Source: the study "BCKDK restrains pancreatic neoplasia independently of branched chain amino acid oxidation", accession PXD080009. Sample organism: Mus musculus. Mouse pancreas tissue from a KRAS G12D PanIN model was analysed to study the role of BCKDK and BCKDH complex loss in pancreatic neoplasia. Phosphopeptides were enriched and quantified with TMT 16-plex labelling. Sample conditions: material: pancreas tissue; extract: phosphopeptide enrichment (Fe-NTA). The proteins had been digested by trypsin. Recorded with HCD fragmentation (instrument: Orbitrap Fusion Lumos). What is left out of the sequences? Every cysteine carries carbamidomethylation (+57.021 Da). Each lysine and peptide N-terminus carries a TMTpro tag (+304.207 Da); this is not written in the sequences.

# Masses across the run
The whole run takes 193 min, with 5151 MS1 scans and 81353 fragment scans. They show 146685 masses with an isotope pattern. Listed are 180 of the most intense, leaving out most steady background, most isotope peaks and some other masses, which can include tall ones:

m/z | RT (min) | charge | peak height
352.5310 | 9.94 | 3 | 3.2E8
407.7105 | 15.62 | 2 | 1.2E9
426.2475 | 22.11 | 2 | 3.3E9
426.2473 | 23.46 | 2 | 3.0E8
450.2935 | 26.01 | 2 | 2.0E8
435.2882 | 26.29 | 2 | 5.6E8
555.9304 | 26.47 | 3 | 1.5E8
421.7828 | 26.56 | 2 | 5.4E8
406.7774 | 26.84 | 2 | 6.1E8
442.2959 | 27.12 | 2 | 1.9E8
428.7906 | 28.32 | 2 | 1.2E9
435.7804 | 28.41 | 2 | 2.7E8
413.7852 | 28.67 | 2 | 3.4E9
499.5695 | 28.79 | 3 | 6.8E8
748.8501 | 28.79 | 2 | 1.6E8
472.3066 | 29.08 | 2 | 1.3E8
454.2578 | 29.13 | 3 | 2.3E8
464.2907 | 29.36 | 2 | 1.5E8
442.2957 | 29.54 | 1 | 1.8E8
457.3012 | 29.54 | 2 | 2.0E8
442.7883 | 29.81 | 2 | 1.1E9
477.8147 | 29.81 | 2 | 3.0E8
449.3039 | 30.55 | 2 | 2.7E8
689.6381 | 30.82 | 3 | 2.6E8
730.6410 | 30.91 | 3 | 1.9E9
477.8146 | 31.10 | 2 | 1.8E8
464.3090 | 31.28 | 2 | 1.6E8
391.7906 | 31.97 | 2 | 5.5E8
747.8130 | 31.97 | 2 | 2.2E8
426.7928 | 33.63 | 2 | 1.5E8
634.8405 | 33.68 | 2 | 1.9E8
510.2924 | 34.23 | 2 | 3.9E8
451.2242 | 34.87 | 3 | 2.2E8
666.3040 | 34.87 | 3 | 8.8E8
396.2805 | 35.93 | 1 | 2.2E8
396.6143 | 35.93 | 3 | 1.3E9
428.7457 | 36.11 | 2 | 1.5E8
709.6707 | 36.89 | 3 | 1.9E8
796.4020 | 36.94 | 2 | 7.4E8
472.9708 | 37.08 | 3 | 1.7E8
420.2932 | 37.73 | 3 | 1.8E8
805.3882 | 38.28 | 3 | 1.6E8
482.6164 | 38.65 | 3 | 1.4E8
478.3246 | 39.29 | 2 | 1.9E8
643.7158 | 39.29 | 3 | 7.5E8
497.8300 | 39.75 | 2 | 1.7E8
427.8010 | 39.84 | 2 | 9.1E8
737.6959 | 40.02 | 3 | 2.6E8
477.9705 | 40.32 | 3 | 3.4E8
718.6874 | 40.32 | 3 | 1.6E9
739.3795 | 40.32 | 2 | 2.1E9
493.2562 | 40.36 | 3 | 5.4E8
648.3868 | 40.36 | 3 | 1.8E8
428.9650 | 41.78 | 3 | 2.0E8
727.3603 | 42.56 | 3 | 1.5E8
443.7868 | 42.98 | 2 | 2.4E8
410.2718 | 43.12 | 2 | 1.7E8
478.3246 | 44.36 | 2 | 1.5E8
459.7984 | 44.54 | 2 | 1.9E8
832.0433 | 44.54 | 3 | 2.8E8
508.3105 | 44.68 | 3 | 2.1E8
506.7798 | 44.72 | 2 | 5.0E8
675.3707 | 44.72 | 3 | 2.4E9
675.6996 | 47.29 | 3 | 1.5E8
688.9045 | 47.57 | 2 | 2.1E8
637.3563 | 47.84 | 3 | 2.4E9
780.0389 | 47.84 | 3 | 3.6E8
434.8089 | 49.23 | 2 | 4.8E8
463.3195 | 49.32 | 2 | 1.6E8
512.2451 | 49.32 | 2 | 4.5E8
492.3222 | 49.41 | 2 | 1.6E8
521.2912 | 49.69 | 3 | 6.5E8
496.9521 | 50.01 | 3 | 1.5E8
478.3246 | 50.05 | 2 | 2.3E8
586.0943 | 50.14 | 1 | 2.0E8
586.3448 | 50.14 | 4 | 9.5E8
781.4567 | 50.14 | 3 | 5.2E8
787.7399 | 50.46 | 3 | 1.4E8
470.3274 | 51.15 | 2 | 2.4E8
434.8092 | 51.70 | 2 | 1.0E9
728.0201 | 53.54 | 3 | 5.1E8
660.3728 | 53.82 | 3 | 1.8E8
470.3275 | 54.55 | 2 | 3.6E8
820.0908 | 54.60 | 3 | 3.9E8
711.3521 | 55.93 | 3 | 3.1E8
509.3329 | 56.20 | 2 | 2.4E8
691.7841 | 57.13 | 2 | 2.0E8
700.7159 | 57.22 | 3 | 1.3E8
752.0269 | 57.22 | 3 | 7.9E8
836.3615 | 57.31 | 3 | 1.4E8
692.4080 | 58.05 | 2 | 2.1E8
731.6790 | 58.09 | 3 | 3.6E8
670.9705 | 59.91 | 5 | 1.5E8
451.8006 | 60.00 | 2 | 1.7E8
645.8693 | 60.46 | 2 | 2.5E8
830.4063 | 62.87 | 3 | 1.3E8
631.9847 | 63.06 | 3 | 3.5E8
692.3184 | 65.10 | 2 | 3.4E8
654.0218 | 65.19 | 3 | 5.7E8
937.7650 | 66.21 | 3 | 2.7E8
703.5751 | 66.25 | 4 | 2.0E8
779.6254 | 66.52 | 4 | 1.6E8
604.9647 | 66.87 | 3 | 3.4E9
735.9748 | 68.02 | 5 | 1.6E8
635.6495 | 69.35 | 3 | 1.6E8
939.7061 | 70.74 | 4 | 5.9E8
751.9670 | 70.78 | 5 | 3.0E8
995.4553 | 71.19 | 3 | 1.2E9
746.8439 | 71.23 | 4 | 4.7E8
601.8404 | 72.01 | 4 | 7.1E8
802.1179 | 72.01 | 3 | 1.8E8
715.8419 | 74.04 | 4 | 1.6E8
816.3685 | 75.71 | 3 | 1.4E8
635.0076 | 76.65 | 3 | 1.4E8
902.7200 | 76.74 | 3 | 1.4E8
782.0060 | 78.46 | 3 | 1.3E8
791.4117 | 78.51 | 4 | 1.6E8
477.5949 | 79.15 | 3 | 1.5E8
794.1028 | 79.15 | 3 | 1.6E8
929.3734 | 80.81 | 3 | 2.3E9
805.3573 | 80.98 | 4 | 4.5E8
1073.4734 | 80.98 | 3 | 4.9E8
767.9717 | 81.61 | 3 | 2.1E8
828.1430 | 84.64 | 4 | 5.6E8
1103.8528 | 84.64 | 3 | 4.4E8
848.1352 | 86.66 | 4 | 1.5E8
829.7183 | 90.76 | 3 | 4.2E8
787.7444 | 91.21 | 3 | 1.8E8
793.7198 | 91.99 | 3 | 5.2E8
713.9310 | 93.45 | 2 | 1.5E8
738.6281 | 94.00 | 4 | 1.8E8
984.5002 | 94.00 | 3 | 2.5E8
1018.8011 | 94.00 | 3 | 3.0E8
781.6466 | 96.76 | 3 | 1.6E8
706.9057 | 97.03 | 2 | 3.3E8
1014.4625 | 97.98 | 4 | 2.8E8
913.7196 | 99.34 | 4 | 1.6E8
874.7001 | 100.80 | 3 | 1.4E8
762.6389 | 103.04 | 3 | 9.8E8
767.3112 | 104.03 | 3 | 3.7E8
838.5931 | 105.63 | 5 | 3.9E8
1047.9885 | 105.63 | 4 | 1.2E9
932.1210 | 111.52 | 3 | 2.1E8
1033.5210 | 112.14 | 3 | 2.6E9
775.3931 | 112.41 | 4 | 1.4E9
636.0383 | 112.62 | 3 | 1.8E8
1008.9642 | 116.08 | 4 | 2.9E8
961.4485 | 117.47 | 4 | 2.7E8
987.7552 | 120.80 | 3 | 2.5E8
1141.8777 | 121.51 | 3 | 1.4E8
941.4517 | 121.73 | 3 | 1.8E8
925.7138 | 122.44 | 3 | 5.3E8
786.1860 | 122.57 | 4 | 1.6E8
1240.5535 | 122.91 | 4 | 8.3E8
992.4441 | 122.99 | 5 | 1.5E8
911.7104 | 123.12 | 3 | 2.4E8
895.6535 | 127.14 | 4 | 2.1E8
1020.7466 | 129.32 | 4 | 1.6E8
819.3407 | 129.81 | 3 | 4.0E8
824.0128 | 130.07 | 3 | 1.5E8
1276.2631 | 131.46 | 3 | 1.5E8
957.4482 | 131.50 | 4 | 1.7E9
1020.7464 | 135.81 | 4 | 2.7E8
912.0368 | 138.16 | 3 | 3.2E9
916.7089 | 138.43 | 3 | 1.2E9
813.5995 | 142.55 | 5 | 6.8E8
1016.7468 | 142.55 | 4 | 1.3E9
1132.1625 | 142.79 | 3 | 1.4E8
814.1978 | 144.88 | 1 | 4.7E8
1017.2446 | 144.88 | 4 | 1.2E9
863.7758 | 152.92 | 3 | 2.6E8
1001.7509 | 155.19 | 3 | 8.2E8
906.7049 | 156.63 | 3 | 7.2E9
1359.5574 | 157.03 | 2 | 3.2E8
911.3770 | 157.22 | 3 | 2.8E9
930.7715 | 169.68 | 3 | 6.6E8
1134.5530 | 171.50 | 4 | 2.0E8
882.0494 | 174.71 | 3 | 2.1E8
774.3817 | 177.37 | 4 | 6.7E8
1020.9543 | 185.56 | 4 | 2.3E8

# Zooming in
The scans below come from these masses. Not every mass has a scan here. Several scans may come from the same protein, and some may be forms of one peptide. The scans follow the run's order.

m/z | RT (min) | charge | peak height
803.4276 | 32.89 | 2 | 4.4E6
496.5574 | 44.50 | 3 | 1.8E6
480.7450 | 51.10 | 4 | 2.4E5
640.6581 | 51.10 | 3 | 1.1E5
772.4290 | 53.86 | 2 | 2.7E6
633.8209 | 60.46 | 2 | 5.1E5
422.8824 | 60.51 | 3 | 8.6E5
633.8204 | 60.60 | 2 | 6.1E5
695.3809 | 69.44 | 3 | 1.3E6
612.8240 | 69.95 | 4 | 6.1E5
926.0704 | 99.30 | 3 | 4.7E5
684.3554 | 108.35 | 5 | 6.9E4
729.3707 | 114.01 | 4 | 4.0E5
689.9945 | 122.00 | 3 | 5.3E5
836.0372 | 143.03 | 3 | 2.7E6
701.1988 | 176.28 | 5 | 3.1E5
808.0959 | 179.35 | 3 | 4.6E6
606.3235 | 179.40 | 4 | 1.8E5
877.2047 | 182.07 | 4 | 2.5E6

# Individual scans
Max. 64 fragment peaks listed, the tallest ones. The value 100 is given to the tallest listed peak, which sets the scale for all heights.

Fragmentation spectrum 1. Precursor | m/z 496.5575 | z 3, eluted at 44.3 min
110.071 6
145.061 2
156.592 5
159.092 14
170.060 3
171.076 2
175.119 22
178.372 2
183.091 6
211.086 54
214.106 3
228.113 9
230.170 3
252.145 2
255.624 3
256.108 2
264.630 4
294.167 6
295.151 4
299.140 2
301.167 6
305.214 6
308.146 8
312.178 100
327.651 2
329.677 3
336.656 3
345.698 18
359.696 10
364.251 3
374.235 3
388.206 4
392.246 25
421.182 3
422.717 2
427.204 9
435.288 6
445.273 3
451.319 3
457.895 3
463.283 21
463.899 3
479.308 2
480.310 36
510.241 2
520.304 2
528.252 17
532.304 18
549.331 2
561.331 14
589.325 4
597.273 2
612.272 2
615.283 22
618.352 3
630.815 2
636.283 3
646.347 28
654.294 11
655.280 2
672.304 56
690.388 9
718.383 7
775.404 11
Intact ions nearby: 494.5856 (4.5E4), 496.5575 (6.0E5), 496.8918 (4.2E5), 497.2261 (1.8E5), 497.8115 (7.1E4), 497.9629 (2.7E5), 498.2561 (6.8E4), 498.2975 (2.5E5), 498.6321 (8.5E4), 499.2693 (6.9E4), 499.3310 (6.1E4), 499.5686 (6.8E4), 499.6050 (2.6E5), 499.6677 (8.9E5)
Putative peptide: SAS[Phospho]WGSTDHR - 0.98
From: Protein FAM117A (Fam117a, Q7TNF9)
Ions assigned:
312.178 → y2
672.304 → y6
392.246 → b1
175.119 → y1
615.283 → y5
463.283 → b2
532.304 → b3-H3PO4
528.252 → y4
159.092 → imm. W
775.404 → b5-H3PO4
654.294 → y6-H2O
427.204 → y3
308.146 → y5 2+
718.383 → b4-H3PO4
435.288 → a2
305.214 → tag ion
294.167 → y2-H2O
110.071 → imm. H
156.592 → y2 2+
264.630 → y4 2+
295.151 → y2-NH3
463.899 → p-H3PO4 3+
421.182 → y7-NH3 2+
445.273 → b2-H2O
336.656 → y6 2+
214.106 → y3 2+
364.251 → a1
255.624 → y4-H2O 2+
597.273 → y5-H2O
655.280 → y6-NH3
510.241 → y4-H2O
327.651 → y6-H2O 2+
612.272 → b3-H2O
145.061 → int. GS
299.140 → y5-H2O 2+

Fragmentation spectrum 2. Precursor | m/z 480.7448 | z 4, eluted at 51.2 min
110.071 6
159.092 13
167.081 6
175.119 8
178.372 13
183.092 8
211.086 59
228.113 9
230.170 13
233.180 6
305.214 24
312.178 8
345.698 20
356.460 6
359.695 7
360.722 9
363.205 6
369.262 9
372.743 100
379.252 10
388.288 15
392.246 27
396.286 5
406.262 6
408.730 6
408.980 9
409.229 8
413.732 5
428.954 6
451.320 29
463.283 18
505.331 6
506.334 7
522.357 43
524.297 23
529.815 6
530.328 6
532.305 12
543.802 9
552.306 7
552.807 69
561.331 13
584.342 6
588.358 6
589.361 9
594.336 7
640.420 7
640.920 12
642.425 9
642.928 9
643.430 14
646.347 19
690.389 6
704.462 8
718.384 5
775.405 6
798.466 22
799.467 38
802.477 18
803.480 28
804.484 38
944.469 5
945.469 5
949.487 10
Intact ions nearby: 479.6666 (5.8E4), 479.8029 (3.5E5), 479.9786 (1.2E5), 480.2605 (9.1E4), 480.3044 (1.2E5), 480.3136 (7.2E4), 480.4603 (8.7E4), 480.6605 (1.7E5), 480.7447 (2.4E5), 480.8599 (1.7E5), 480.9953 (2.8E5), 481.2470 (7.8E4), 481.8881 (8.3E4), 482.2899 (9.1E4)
Compared with scan 1, the neutral mass is about 432.30 Da heavier. The peaks in common include that scan's b1 and b2. Shifted by that mass, divided by the ion's charge: that scan's y2 2+ to 372.743 (y3 2+ here), y5 2+ to 524.297 (y6 2+ here), y6 2+ to 552.807 (y7 2+ here).
Putative peptide: SAS[Phospho]WGSTDHRK - 0.99
From: Protein FAM117A (Fam117a, Q7TNF9)
Ions assigned:
372.743 → y3 2+
552.807 → y7 2+
451.320 → y1
392.246 → b1
305.214 → tag ion
524.297 → y6 2+
463.283 → b2
159.092 → imm. W
532.305 → b3-H3PO4
543.802 → y7-H2O 2+
775.405 → b5-H3PO4
110.071 → imm. H
718.384 → b4-H3PO4

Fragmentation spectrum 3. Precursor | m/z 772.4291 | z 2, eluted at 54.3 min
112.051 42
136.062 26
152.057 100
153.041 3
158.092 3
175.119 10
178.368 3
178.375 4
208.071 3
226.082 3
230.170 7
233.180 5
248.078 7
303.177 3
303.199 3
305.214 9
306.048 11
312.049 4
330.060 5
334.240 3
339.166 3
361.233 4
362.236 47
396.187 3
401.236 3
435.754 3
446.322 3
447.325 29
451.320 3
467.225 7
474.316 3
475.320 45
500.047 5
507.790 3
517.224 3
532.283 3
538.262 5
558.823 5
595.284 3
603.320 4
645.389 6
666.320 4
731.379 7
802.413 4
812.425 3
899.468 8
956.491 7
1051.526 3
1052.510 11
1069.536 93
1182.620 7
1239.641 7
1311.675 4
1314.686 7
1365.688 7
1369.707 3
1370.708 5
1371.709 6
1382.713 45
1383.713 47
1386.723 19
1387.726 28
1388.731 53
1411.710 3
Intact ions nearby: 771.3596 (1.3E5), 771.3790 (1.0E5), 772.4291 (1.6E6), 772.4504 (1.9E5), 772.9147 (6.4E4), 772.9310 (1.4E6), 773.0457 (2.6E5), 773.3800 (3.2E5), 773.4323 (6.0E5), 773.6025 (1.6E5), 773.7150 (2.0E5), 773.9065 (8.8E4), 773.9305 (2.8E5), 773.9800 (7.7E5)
Putative peptide: no confident match

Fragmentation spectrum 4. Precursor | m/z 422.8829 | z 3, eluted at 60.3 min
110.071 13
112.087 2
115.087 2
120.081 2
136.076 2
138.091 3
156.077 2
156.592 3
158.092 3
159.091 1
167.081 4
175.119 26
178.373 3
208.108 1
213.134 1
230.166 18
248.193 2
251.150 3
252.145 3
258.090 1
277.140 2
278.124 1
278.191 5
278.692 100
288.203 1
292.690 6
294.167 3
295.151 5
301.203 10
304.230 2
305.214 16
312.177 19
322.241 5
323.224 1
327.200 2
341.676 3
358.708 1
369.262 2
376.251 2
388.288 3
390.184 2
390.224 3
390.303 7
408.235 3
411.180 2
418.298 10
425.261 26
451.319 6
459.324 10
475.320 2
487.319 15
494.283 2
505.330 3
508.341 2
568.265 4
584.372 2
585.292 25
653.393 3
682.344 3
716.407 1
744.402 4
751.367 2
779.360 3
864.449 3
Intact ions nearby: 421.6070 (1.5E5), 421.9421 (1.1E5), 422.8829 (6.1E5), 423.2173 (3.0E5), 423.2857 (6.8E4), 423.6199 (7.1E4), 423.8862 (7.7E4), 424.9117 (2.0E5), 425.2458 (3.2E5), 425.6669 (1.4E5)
Putative peptide: LS[Phospho]PCLHR - 0.99
From: Protein FAM117A (Fam117a, Q7TNF9)
Ions assigned:
175.119 → y1
425.261 → y3
585.292 → b2
312.177 → y2
305.214 → tag ion
487.319 → b2-H3PO4
110.071 → imm. H
418.298 → b1
390.303 → a1
295.151 → y2-NH3
568.265 → y4-NH3
744.402 → b4-H3PO4
156.592 → y2 2+
682.344 → b3
251.150 → int. LH
341.676 → y5 2+
158.092 → y1-NH3
408.235 → y3-NH3
390.224 → p-H3PO4 3+
294.167 → y2-H2O
411.180 → int. CLH
112.087 → imm. R-NH3
584.372 → b3-H3PO4
751.367 → y6-H3PO4
258.090 → int. PC
213.134 → y3 2+

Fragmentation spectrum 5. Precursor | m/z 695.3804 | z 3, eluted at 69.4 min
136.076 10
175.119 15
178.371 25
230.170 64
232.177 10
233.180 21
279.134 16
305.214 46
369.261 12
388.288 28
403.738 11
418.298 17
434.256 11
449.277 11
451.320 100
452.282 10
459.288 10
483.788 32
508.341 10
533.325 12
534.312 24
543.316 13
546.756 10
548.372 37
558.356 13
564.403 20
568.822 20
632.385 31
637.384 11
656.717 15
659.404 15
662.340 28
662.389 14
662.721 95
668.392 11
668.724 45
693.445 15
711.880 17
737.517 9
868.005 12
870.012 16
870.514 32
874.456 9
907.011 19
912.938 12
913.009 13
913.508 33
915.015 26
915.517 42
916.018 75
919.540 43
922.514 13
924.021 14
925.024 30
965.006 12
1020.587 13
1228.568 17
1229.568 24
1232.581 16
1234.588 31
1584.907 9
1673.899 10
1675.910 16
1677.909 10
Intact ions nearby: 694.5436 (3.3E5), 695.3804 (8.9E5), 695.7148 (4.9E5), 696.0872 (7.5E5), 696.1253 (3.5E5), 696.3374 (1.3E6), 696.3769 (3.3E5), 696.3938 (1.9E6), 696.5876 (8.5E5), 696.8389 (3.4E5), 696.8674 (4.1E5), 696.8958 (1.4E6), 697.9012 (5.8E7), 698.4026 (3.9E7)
Putative peptide: KCS[Phospho]TPEEIK - 0.98
From: Destrin (Dstn, Q9R0P5)
Ions assigned:
451.320 → y1
662.721 → p-H3PO4 3+
305.214 → tag ion
919.540 → y5
483.788 → b3-H3PO4 2+
534.312 → b4-H3PO4 2+
564.403 → y2
711.880 → b7-H3PO4 2+
693.445 → y3
1020.587 → y6
369.261 → b1 2+
449.277 → b2 2+
737.517 → b1

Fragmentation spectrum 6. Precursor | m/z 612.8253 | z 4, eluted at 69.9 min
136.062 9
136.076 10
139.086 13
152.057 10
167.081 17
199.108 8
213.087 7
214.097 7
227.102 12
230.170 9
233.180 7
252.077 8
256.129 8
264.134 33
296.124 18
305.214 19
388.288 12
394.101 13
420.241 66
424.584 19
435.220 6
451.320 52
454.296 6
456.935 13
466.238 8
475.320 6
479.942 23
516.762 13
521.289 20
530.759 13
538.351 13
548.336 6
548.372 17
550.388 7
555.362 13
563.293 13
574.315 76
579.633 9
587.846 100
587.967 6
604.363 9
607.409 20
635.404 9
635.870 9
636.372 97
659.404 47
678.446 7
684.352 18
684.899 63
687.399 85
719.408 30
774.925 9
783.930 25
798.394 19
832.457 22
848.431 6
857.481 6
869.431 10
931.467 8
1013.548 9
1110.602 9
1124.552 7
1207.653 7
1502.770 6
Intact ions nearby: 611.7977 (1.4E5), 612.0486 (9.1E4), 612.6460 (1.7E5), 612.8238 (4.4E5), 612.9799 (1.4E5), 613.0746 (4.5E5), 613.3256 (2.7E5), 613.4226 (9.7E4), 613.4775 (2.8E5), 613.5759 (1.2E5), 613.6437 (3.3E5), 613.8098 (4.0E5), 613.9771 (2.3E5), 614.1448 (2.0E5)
Putative peptide: DPGLPES[Phospho]PPPGQRPSTK - 0.98
From: Pro-interleukin-16 (Il16, O54824)
Ions assigned:
587.846 → y8 2+
636.372 → y9 2+
687.399 → b4
574.315 → b3
420.241 → b1
684.899 → y10 2+
451.320 → y1
659.404 → a4
719.408 → y11-H3PO4 2+
783.930 → y12-H3PO4 2+
832.457 → y13-H3PO4 2+
305.214 → tag ion
424.584 → y9 3+
394.101 → int. PES[Phospho]
456.935 → y10 3+
227.102 → int. PE
199.108 → int. PE-CO
587.967 → y13 3+

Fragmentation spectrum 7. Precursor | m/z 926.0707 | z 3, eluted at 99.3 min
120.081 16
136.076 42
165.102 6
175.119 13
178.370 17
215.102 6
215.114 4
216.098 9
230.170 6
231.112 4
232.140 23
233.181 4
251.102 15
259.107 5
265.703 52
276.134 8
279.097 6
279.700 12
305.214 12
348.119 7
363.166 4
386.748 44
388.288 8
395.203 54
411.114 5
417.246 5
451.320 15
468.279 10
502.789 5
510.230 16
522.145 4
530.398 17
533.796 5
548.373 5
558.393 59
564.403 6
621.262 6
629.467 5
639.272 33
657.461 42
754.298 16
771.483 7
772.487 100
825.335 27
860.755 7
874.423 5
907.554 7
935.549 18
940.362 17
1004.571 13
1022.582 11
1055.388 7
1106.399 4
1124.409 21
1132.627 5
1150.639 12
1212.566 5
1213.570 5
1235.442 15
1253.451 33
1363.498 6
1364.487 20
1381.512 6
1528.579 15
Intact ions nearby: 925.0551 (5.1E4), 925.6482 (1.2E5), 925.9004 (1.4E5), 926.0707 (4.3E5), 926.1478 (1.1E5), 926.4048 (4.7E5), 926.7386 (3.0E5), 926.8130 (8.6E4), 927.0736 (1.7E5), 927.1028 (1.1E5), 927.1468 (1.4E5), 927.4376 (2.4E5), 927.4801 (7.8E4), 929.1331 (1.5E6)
Putative peptide: unidentified

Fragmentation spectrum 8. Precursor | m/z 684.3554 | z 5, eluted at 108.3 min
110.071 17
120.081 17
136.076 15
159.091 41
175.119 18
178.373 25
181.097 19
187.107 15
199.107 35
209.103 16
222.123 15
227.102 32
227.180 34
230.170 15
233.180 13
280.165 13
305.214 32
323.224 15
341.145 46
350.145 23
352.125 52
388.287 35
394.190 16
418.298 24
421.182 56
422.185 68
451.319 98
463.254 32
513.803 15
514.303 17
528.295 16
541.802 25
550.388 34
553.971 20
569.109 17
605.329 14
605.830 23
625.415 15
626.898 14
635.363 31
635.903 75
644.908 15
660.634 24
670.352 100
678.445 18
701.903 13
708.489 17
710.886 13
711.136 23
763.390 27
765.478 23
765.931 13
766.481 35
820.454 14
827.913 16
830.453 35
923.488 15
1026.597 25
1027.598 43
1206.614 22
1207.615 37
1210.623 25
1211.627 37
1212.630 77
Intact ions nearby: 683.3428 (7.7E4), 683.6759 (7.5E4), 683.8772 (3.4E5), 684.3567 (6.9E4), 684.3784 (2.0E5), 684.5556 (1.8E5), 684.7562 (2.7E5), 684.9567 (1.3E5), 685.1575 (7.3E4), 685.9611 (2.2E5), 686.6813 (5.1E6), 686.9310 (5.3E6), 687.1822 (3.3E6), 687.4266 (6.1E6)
Putative peptide: no peptide assigned

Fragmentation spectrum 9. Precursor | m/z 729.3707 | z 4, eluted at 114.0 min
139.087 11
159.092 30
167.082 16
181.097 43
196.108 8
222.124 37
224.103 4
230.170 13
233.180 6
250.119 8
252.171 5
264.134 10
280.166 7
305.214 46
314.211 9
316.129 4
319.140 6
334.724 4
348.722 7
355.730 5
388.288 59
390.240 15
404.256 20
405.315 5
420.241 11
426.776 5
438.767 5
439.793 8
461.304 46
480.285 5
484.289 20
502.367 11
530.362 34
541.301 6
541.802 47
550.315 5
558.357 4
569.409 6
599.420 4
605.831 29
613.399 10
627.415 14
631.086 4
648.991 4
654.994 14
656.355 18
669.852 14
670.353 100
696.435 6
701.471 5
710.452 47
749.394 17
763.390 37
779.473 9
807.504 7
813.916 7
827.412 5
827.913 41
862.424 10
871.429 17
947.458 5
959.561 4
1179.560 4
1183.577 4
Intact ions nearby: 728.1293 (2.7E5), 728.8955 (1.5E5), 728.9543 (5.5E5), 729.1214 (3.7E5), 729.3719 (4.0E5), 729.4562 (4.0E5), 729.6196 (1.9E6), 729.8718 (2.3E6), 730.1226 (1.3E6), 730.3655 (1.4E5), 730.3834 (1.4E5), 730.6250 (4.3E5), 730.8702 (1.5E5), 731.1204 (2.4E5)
Putative peptide: none found

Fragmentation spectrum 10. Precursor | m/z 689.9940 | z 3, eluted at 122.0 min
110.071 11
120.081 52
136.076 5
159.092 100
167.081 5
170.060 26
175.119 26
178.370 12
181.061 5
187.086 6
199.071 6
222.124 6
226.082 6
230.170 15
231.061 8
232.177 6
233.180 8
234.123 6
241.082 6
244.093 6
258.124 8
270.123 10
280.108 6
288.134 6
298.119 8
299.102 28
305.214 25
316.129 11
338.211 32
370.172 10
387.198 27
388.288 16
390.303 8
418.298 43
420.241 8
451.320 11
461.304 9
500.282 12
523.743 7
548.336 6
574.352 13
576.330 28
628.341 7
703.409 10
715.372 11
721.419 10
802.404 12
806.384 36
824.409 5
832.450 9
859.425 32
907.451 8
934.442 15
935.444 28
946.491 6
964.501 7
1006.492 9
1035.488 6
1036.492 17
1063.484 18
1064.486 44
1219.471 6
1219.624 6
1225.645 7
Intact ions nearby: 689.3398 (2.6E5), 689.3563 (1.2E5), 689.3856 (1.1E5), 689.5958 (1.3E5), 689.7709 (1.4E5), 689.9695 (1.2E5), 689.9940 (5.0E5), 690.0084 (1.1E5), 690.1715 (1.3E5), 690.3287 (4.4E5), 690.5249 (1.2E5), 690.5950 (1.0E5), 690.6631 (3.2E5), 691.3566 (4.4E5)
Putative peptide: ISS[Phospho]FENFGSSQLPDR - 0.70; or IS[Phospho]SFENFGSSQLPDR - 0.25
The site of the modification is ambiguous.
From: Pro-interleukin-16 (Il16, O54824)
Ions assigned, assuming the first:
120.081 → imm. F
418.298 → b1
859.425 → y8
387.198 → y3
175.119 → y1
305.214 → tag ion
574.352 → b3-H3PO4
500.282 → y4
802.404 → y7
715.372 → y6
721.419 → b4-H3PO4
370.172 → y3-NH3
1006.492 → y9
390.303 → a1
964.501 → b6-H3PO4
628.341 → y5

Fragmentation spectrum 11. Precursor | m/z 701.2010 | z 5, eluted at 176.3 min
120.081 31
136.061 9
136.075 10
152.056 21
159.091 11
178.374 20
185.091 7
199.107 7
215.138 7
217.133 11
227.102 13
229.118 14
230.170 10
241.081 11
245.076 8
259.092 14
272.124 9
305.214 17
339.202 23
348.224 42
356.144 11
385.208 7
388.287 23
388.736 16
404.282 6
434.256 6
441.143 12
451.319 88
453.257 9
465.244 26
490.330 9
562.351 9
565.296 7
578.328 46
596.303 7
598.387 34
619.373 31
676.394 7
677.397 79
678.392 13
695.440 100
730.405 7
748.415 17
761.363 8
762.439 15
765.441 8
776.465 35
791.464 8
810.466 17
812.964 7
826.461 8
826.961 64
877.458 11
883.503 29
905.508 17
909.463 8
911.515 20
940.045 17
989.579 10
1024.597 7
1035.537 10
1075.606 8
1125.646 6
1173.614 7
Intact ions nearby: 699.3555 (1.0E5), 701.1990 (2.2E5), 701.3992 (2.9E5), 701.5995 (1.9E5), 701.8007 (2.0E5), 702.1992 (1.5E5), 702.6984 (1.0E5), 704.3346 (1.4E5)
Putative peptide: CIVVEEGKEILVGDVGATITDPFK - 0.99
From: Destrin (Dstn, Q9R0P5)
Ions assigned:
695.440 → y3
451.319 → y1
677.397 → b3
826.961 → b9 2+
578.328 → b2
348.224 → y3 2+
776.465 → b4
598.387 → y2
619.373 → int. EGK
120.081 → imm. F
883.503 → b10 2+
465.244 → b1
911.515 → y5
940.045 → b11 2+
748.415 → int. EEGK
905.508 → b5
810.466 → y4
305.214 → tag ion
762.439 → b8 2+
229.118 → int. VE
259.092 → int. EE
241.081 → int. EE-H2O
989.579 → b12 2+
490.330 → int. GK
562.351 → int. KE
272.124 → int. VGD
1075.606 → b14 2+
215.138 → int. TI
1024.597 → y6
385.208 → int. LVGD
1125.646 → y7

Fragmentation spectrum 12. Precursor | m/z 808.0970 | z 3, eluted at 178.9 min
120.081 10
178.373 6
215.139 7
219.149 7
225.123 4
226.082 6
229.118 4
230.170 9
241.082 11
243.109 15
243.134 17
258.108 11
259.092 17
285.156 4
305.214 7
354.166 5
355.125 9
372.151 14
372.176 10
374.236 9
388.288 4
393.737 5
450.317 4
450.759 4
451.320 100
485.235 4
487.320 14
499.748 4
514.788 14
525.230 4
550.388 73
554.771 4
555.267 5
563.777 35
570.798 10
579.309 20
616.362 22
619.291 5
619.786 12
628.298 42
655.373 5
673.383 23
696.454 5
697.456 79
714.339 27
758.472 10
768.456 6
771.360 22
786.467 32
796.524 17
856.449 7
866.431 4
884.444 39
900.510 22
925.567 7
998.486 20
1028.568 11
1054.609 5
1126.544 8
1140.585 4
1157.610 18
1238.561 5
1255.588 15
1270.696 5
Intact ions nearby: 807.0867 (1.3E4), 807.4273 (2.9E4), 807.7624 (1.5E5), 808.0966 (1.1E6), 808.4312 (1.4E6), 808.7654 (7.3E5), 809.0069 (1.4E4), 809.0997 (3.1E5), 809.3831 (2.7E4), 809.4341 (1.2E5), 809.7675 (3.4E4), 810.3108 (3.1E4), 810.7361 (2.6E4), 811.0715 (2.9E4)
Putative peptide: S[Phospho]LEGLNQELEEVFVK - 0.99
From: Protein FAM117A (Fam117a, Q7TNF9)
Ions assigned:
451.320 → y1
697.456 → y3
550.388 → y2
884.444 → b5
786.467 → b5-H3PO4
714.339 → b3
673.383 → b4-H3PO4
616.362 → b3-H3PO4
771.360 → b4
900.510 → b6-H3PO4
998.486 → b6
1157.610 → b8-H3PO4
796.524 → y4
259.092 → int. EE
243.134 → int. LE
243.109 → int. NQ
1255.588 → b8
487.320 → b2-H3PO4
372.151 → int. NQE
241.082 → int. EE-H2O
258.108 → int. QE
1028.568 → b7-H3PO4
120.081 → imm. F
372.176 → int. ELE
1126.544 → b7
215.139 → int. LE-CO
305.214 → tag ion
925.567 → y5
856.449 → a5
1054.609 → y6
354.166 → int. ELE-H2O
1238.561 → b8-NH3
1270.696 → b9-H3PO4
866.431 → b5-H2O
225.123 → int. LE-H2O
485.235 → int. LNQE
285.156 → int. GLN
229.118 → int. EV

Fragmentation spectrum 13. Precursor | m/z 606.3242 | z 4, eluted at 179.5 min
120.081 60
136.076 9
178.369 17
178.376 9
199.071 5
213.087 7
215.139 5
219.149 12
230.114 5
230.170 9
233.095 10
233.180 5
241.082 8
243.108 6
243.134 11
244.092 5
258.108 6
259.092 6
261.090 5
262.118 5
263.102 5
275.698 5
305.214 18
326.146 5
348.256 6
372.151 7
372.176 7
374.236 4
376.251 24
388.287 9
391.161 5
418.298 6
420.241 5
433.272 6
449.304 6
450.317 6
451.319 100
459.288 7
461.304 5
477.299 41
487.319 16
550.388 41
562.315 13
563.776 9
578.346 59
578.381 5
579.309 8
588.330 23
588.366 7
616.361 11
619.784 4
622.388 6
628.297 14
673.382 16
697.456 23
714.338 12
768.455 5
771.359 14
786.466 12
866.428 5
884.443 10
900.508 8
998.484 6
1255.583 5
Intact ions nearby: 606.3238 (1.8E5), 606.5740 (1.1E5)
The same neutral mass as scan 12, at another charge. Shared peaks include scan 12's b3, b4, b5, b6, b8, y1, y2 and y3.
Putative peptide: S[Phospho]LEGLNQELEEVFVK - 0.99
From: Protein FAM117A (Fam117a, Q7TNF9)
Ions assigned:
451.319 → y1
120.081 → imm. F
550.388 → y2
697.456 → y3
305.214 → tag ion
487.319 → b2-H3PO4
673.382 → b4-H3PO4
771.359 → b4
714.338 → b3
786.466 → b5-H3PO4
616.361 → b3-H3PO4
243.134 → int. LE
884.443 → b5
241.082 → int. EE-H2O
900.508 → b6-H3PO4
372.176 → int. ELE
372.151 → int. NQE
243.108 → int. NQ
258.108 → int. QE
259.092 → int. EE
998.484 → b6
275.698 → y2 2+
866.428 → b5-H2O
215.139 → int. LE-CO
1255.583 → b8
230.114 → int. QE-CO

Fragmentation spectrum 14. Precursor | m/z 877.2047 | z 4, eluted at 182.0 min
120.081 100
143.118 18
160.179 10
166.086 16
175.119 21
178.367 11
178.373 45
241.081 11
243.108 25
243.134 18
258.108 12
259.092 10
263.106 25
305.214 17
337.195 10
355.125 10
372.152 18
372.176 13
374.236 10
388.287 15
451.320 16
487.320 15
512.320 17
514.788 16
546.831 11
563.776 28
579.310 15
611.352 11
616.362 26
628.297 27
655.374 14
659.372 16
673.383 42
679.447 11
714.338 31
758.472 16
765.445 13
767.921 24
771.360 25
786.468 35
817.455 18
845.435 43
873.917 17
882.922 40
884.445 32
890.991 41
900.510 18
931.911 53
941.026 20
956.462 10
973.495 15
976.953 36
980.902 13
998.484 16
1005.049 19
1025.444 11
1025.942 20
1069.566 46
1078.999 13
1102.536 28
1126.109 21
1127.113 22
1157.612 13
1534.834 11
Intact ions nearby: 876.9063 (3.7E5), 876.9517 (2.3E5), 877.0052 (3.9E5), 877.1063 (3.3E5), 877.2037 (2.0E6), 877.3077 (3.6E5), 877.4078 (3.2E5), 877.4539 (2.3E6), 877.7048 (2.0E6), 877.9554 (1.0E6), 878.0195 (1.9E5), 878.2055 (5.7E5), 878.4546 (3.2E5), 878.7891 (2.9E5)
Compared with scan 12, the neutral mass is about 1083.52 Da heavier. Recurring here: that scan's b3, b4, b5 and b6. Shifted by that mass: that scan's y1 to 1534.834 (y10 here).
Putative peptide: S[Phospho]LEGLNQELEEVFVKEQGEEELLR - 0.99
From: Protein FAM117A (Fam117a, Q7TNF9)
Ions assigned:
120.081 → imm. F
1069.566 → y15 2+
845.435 → y7
673.383 → b4-H3PO4
890.991 → y12 2+
786.468 → b5-H3PO4
884.445 → b5
714.338 → b3
1102.536 → y9
616.362 → b3-H3PO4
243.108 → int. NQ
771.360 → b4
767.921 → y10 2+
1126.109 → y16 2+
175.119 → y1
1005.049 → y14 2+
243.134 → int. LE
372.152 → int. NQE
900.510 → b6-H3PO4
817.455 → y11 2+
305.214 → tag ion
512.320 → y4-H2O
659.372 → y5
998.484 → b6
973.495 → y8
487.320 → b2-H3PO4
372.176 → int. ELE
1157.612 → b8-H3PO4
258.108 → int. QE
1534.834 → y10
241.081 → int. EE-H2O
679.447 → int. FVK
956.462 → y8-NH3
259.092 → int. EE

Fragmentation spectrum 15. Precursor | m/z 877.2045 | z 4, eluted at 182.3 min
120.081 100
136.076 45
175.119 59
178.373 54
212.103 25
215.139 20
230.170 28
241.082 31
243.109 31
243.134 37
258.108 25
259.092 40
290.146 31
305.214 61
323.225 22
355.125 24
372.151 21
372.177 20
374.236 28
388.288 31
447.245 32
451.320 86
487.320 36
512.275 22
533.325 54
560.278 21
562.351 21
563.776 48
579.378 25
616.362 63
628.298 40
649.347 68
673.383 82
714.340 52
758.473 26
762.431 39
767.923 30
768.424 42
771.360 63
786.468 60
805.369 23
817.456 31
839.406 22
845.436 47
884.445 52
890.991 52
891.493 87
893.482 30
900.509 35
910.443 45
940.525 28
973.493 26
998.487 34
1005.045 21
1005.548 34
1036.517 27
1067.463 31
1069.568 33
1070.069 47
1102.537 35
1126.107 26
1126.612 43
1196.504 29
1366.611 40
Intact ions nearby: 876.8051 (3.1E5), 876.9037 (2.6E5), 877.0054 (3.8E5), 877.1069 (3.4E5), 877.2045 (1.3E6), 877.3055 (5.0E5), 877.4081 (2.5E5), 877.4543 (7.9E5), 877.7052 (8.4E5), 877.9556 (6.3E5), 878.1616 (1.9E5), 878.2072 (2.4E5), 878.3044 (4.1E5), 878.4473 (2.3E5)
Same precursor as scan 14 and at about the same time. The peaks in common include scan 14's y8, y9, y10 2+, y11 2+, y12 2+, y14 2+, y15 2+ and y16 2+.
Putative peptide: S[Phospho]LEGLNQELEEVFVKEQGEEELLR - 0.99
From: Protein FAM117A (Fam117a, Q7TNF9)
Ions assigned:
120.081 → imm. F
891.493 → y12 2+ isotope
673.383 → b4-H3PO4
616.362 → b3-H3PO4
771.360 → b4
305.214 → tag ion
786.468 → b5-H3PO4
175.119 → y1
884.445 → b5
890.991 → y12 2+
714.340 → b3
845.436 → y7
1070.069 → y15 2+ isotope
1126.612 → y16 2+ isotope
768.424 → y10 2+ isotope
487.320 → b2-H3PO4
1102.537 → y9
900.509 → b6-H3PO4
1005.548 → y14 2+ isotope
998.487 → b6
1069.568 → y15 2+
817.456 → y11 2+
767.923 → y10 2+
940.525 → y13 2+
973.493 → y8
1126.107 → y16 2+
372.151 → int. NQE
1005.045 → y14 2+
372.177 → int. ELE

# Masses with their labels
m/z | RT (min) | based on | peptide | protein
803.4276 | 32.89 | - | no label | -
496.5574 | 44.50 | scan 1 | SAS[Phospho]WGSTDHR | Fam117a
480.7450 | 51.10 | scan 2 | SAS[Phospho]WGSTDHRK | Fam117a
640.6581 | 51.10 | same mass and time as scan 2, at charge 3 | SAS[Phospho]WGSTDHRK | Fam117a
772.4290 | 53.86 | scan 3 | no label | -
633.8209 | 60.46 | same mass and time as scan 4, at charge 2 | LS[Phospho]PCLHR | Fam117a
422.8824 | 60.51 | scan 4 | LS[Phospho]PCLHR | Fam117a
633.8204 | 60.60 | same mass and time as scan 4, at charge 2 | LS[Phospho]PCLHR | Fam117a
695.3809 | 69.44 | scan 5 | KCS[Phospho]TPEEIK | Dstn
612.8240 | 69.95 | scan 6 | DPGLPES[Phospho]PPPGQRPSTK | Il16
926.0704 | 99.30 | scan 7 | no label | -
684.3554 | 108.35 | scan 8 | no label | -
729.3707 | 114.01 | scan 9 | no label | -
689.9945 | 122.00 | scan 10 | ISS[Phospho]FENFGSSQLPDR (site uncertain) | Il16
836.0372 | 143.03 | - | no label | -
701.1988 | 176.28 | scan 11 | CIVVEEGKEILVGDVGATITDPFK | Dstn
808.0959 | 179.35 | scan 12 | S[Phospho]LEGLNQELEEVFVK | Fam117a
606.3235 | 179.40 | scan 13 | S[Phospho]LEGLNQELEEVFVK | Fam117a
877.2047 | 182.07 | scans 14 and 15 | S[Phospho]LEGLNQELEEVFVKEQGEEELLR | Fam117a

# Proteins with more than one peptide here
- Scans 1, 2, 4, 12, 13, 14 and 15: 5 peptides of Protein FAM117A (Fam117a, Q7TNF9). These scans cover residues 143-153 and 206-236 of its 451 residues.
- Scans 5 and 11: 2 peptides of Destrin (Dstn, Q9R0P5). These scans cover residues 22-30 and 46-69 of its 165 residues.
- Scans 6 and 10: 2 peptides of Pro-interleukin-16 (Il16, O54824). These scans cover residues 837-851 and 911-927 of its 1322 residues.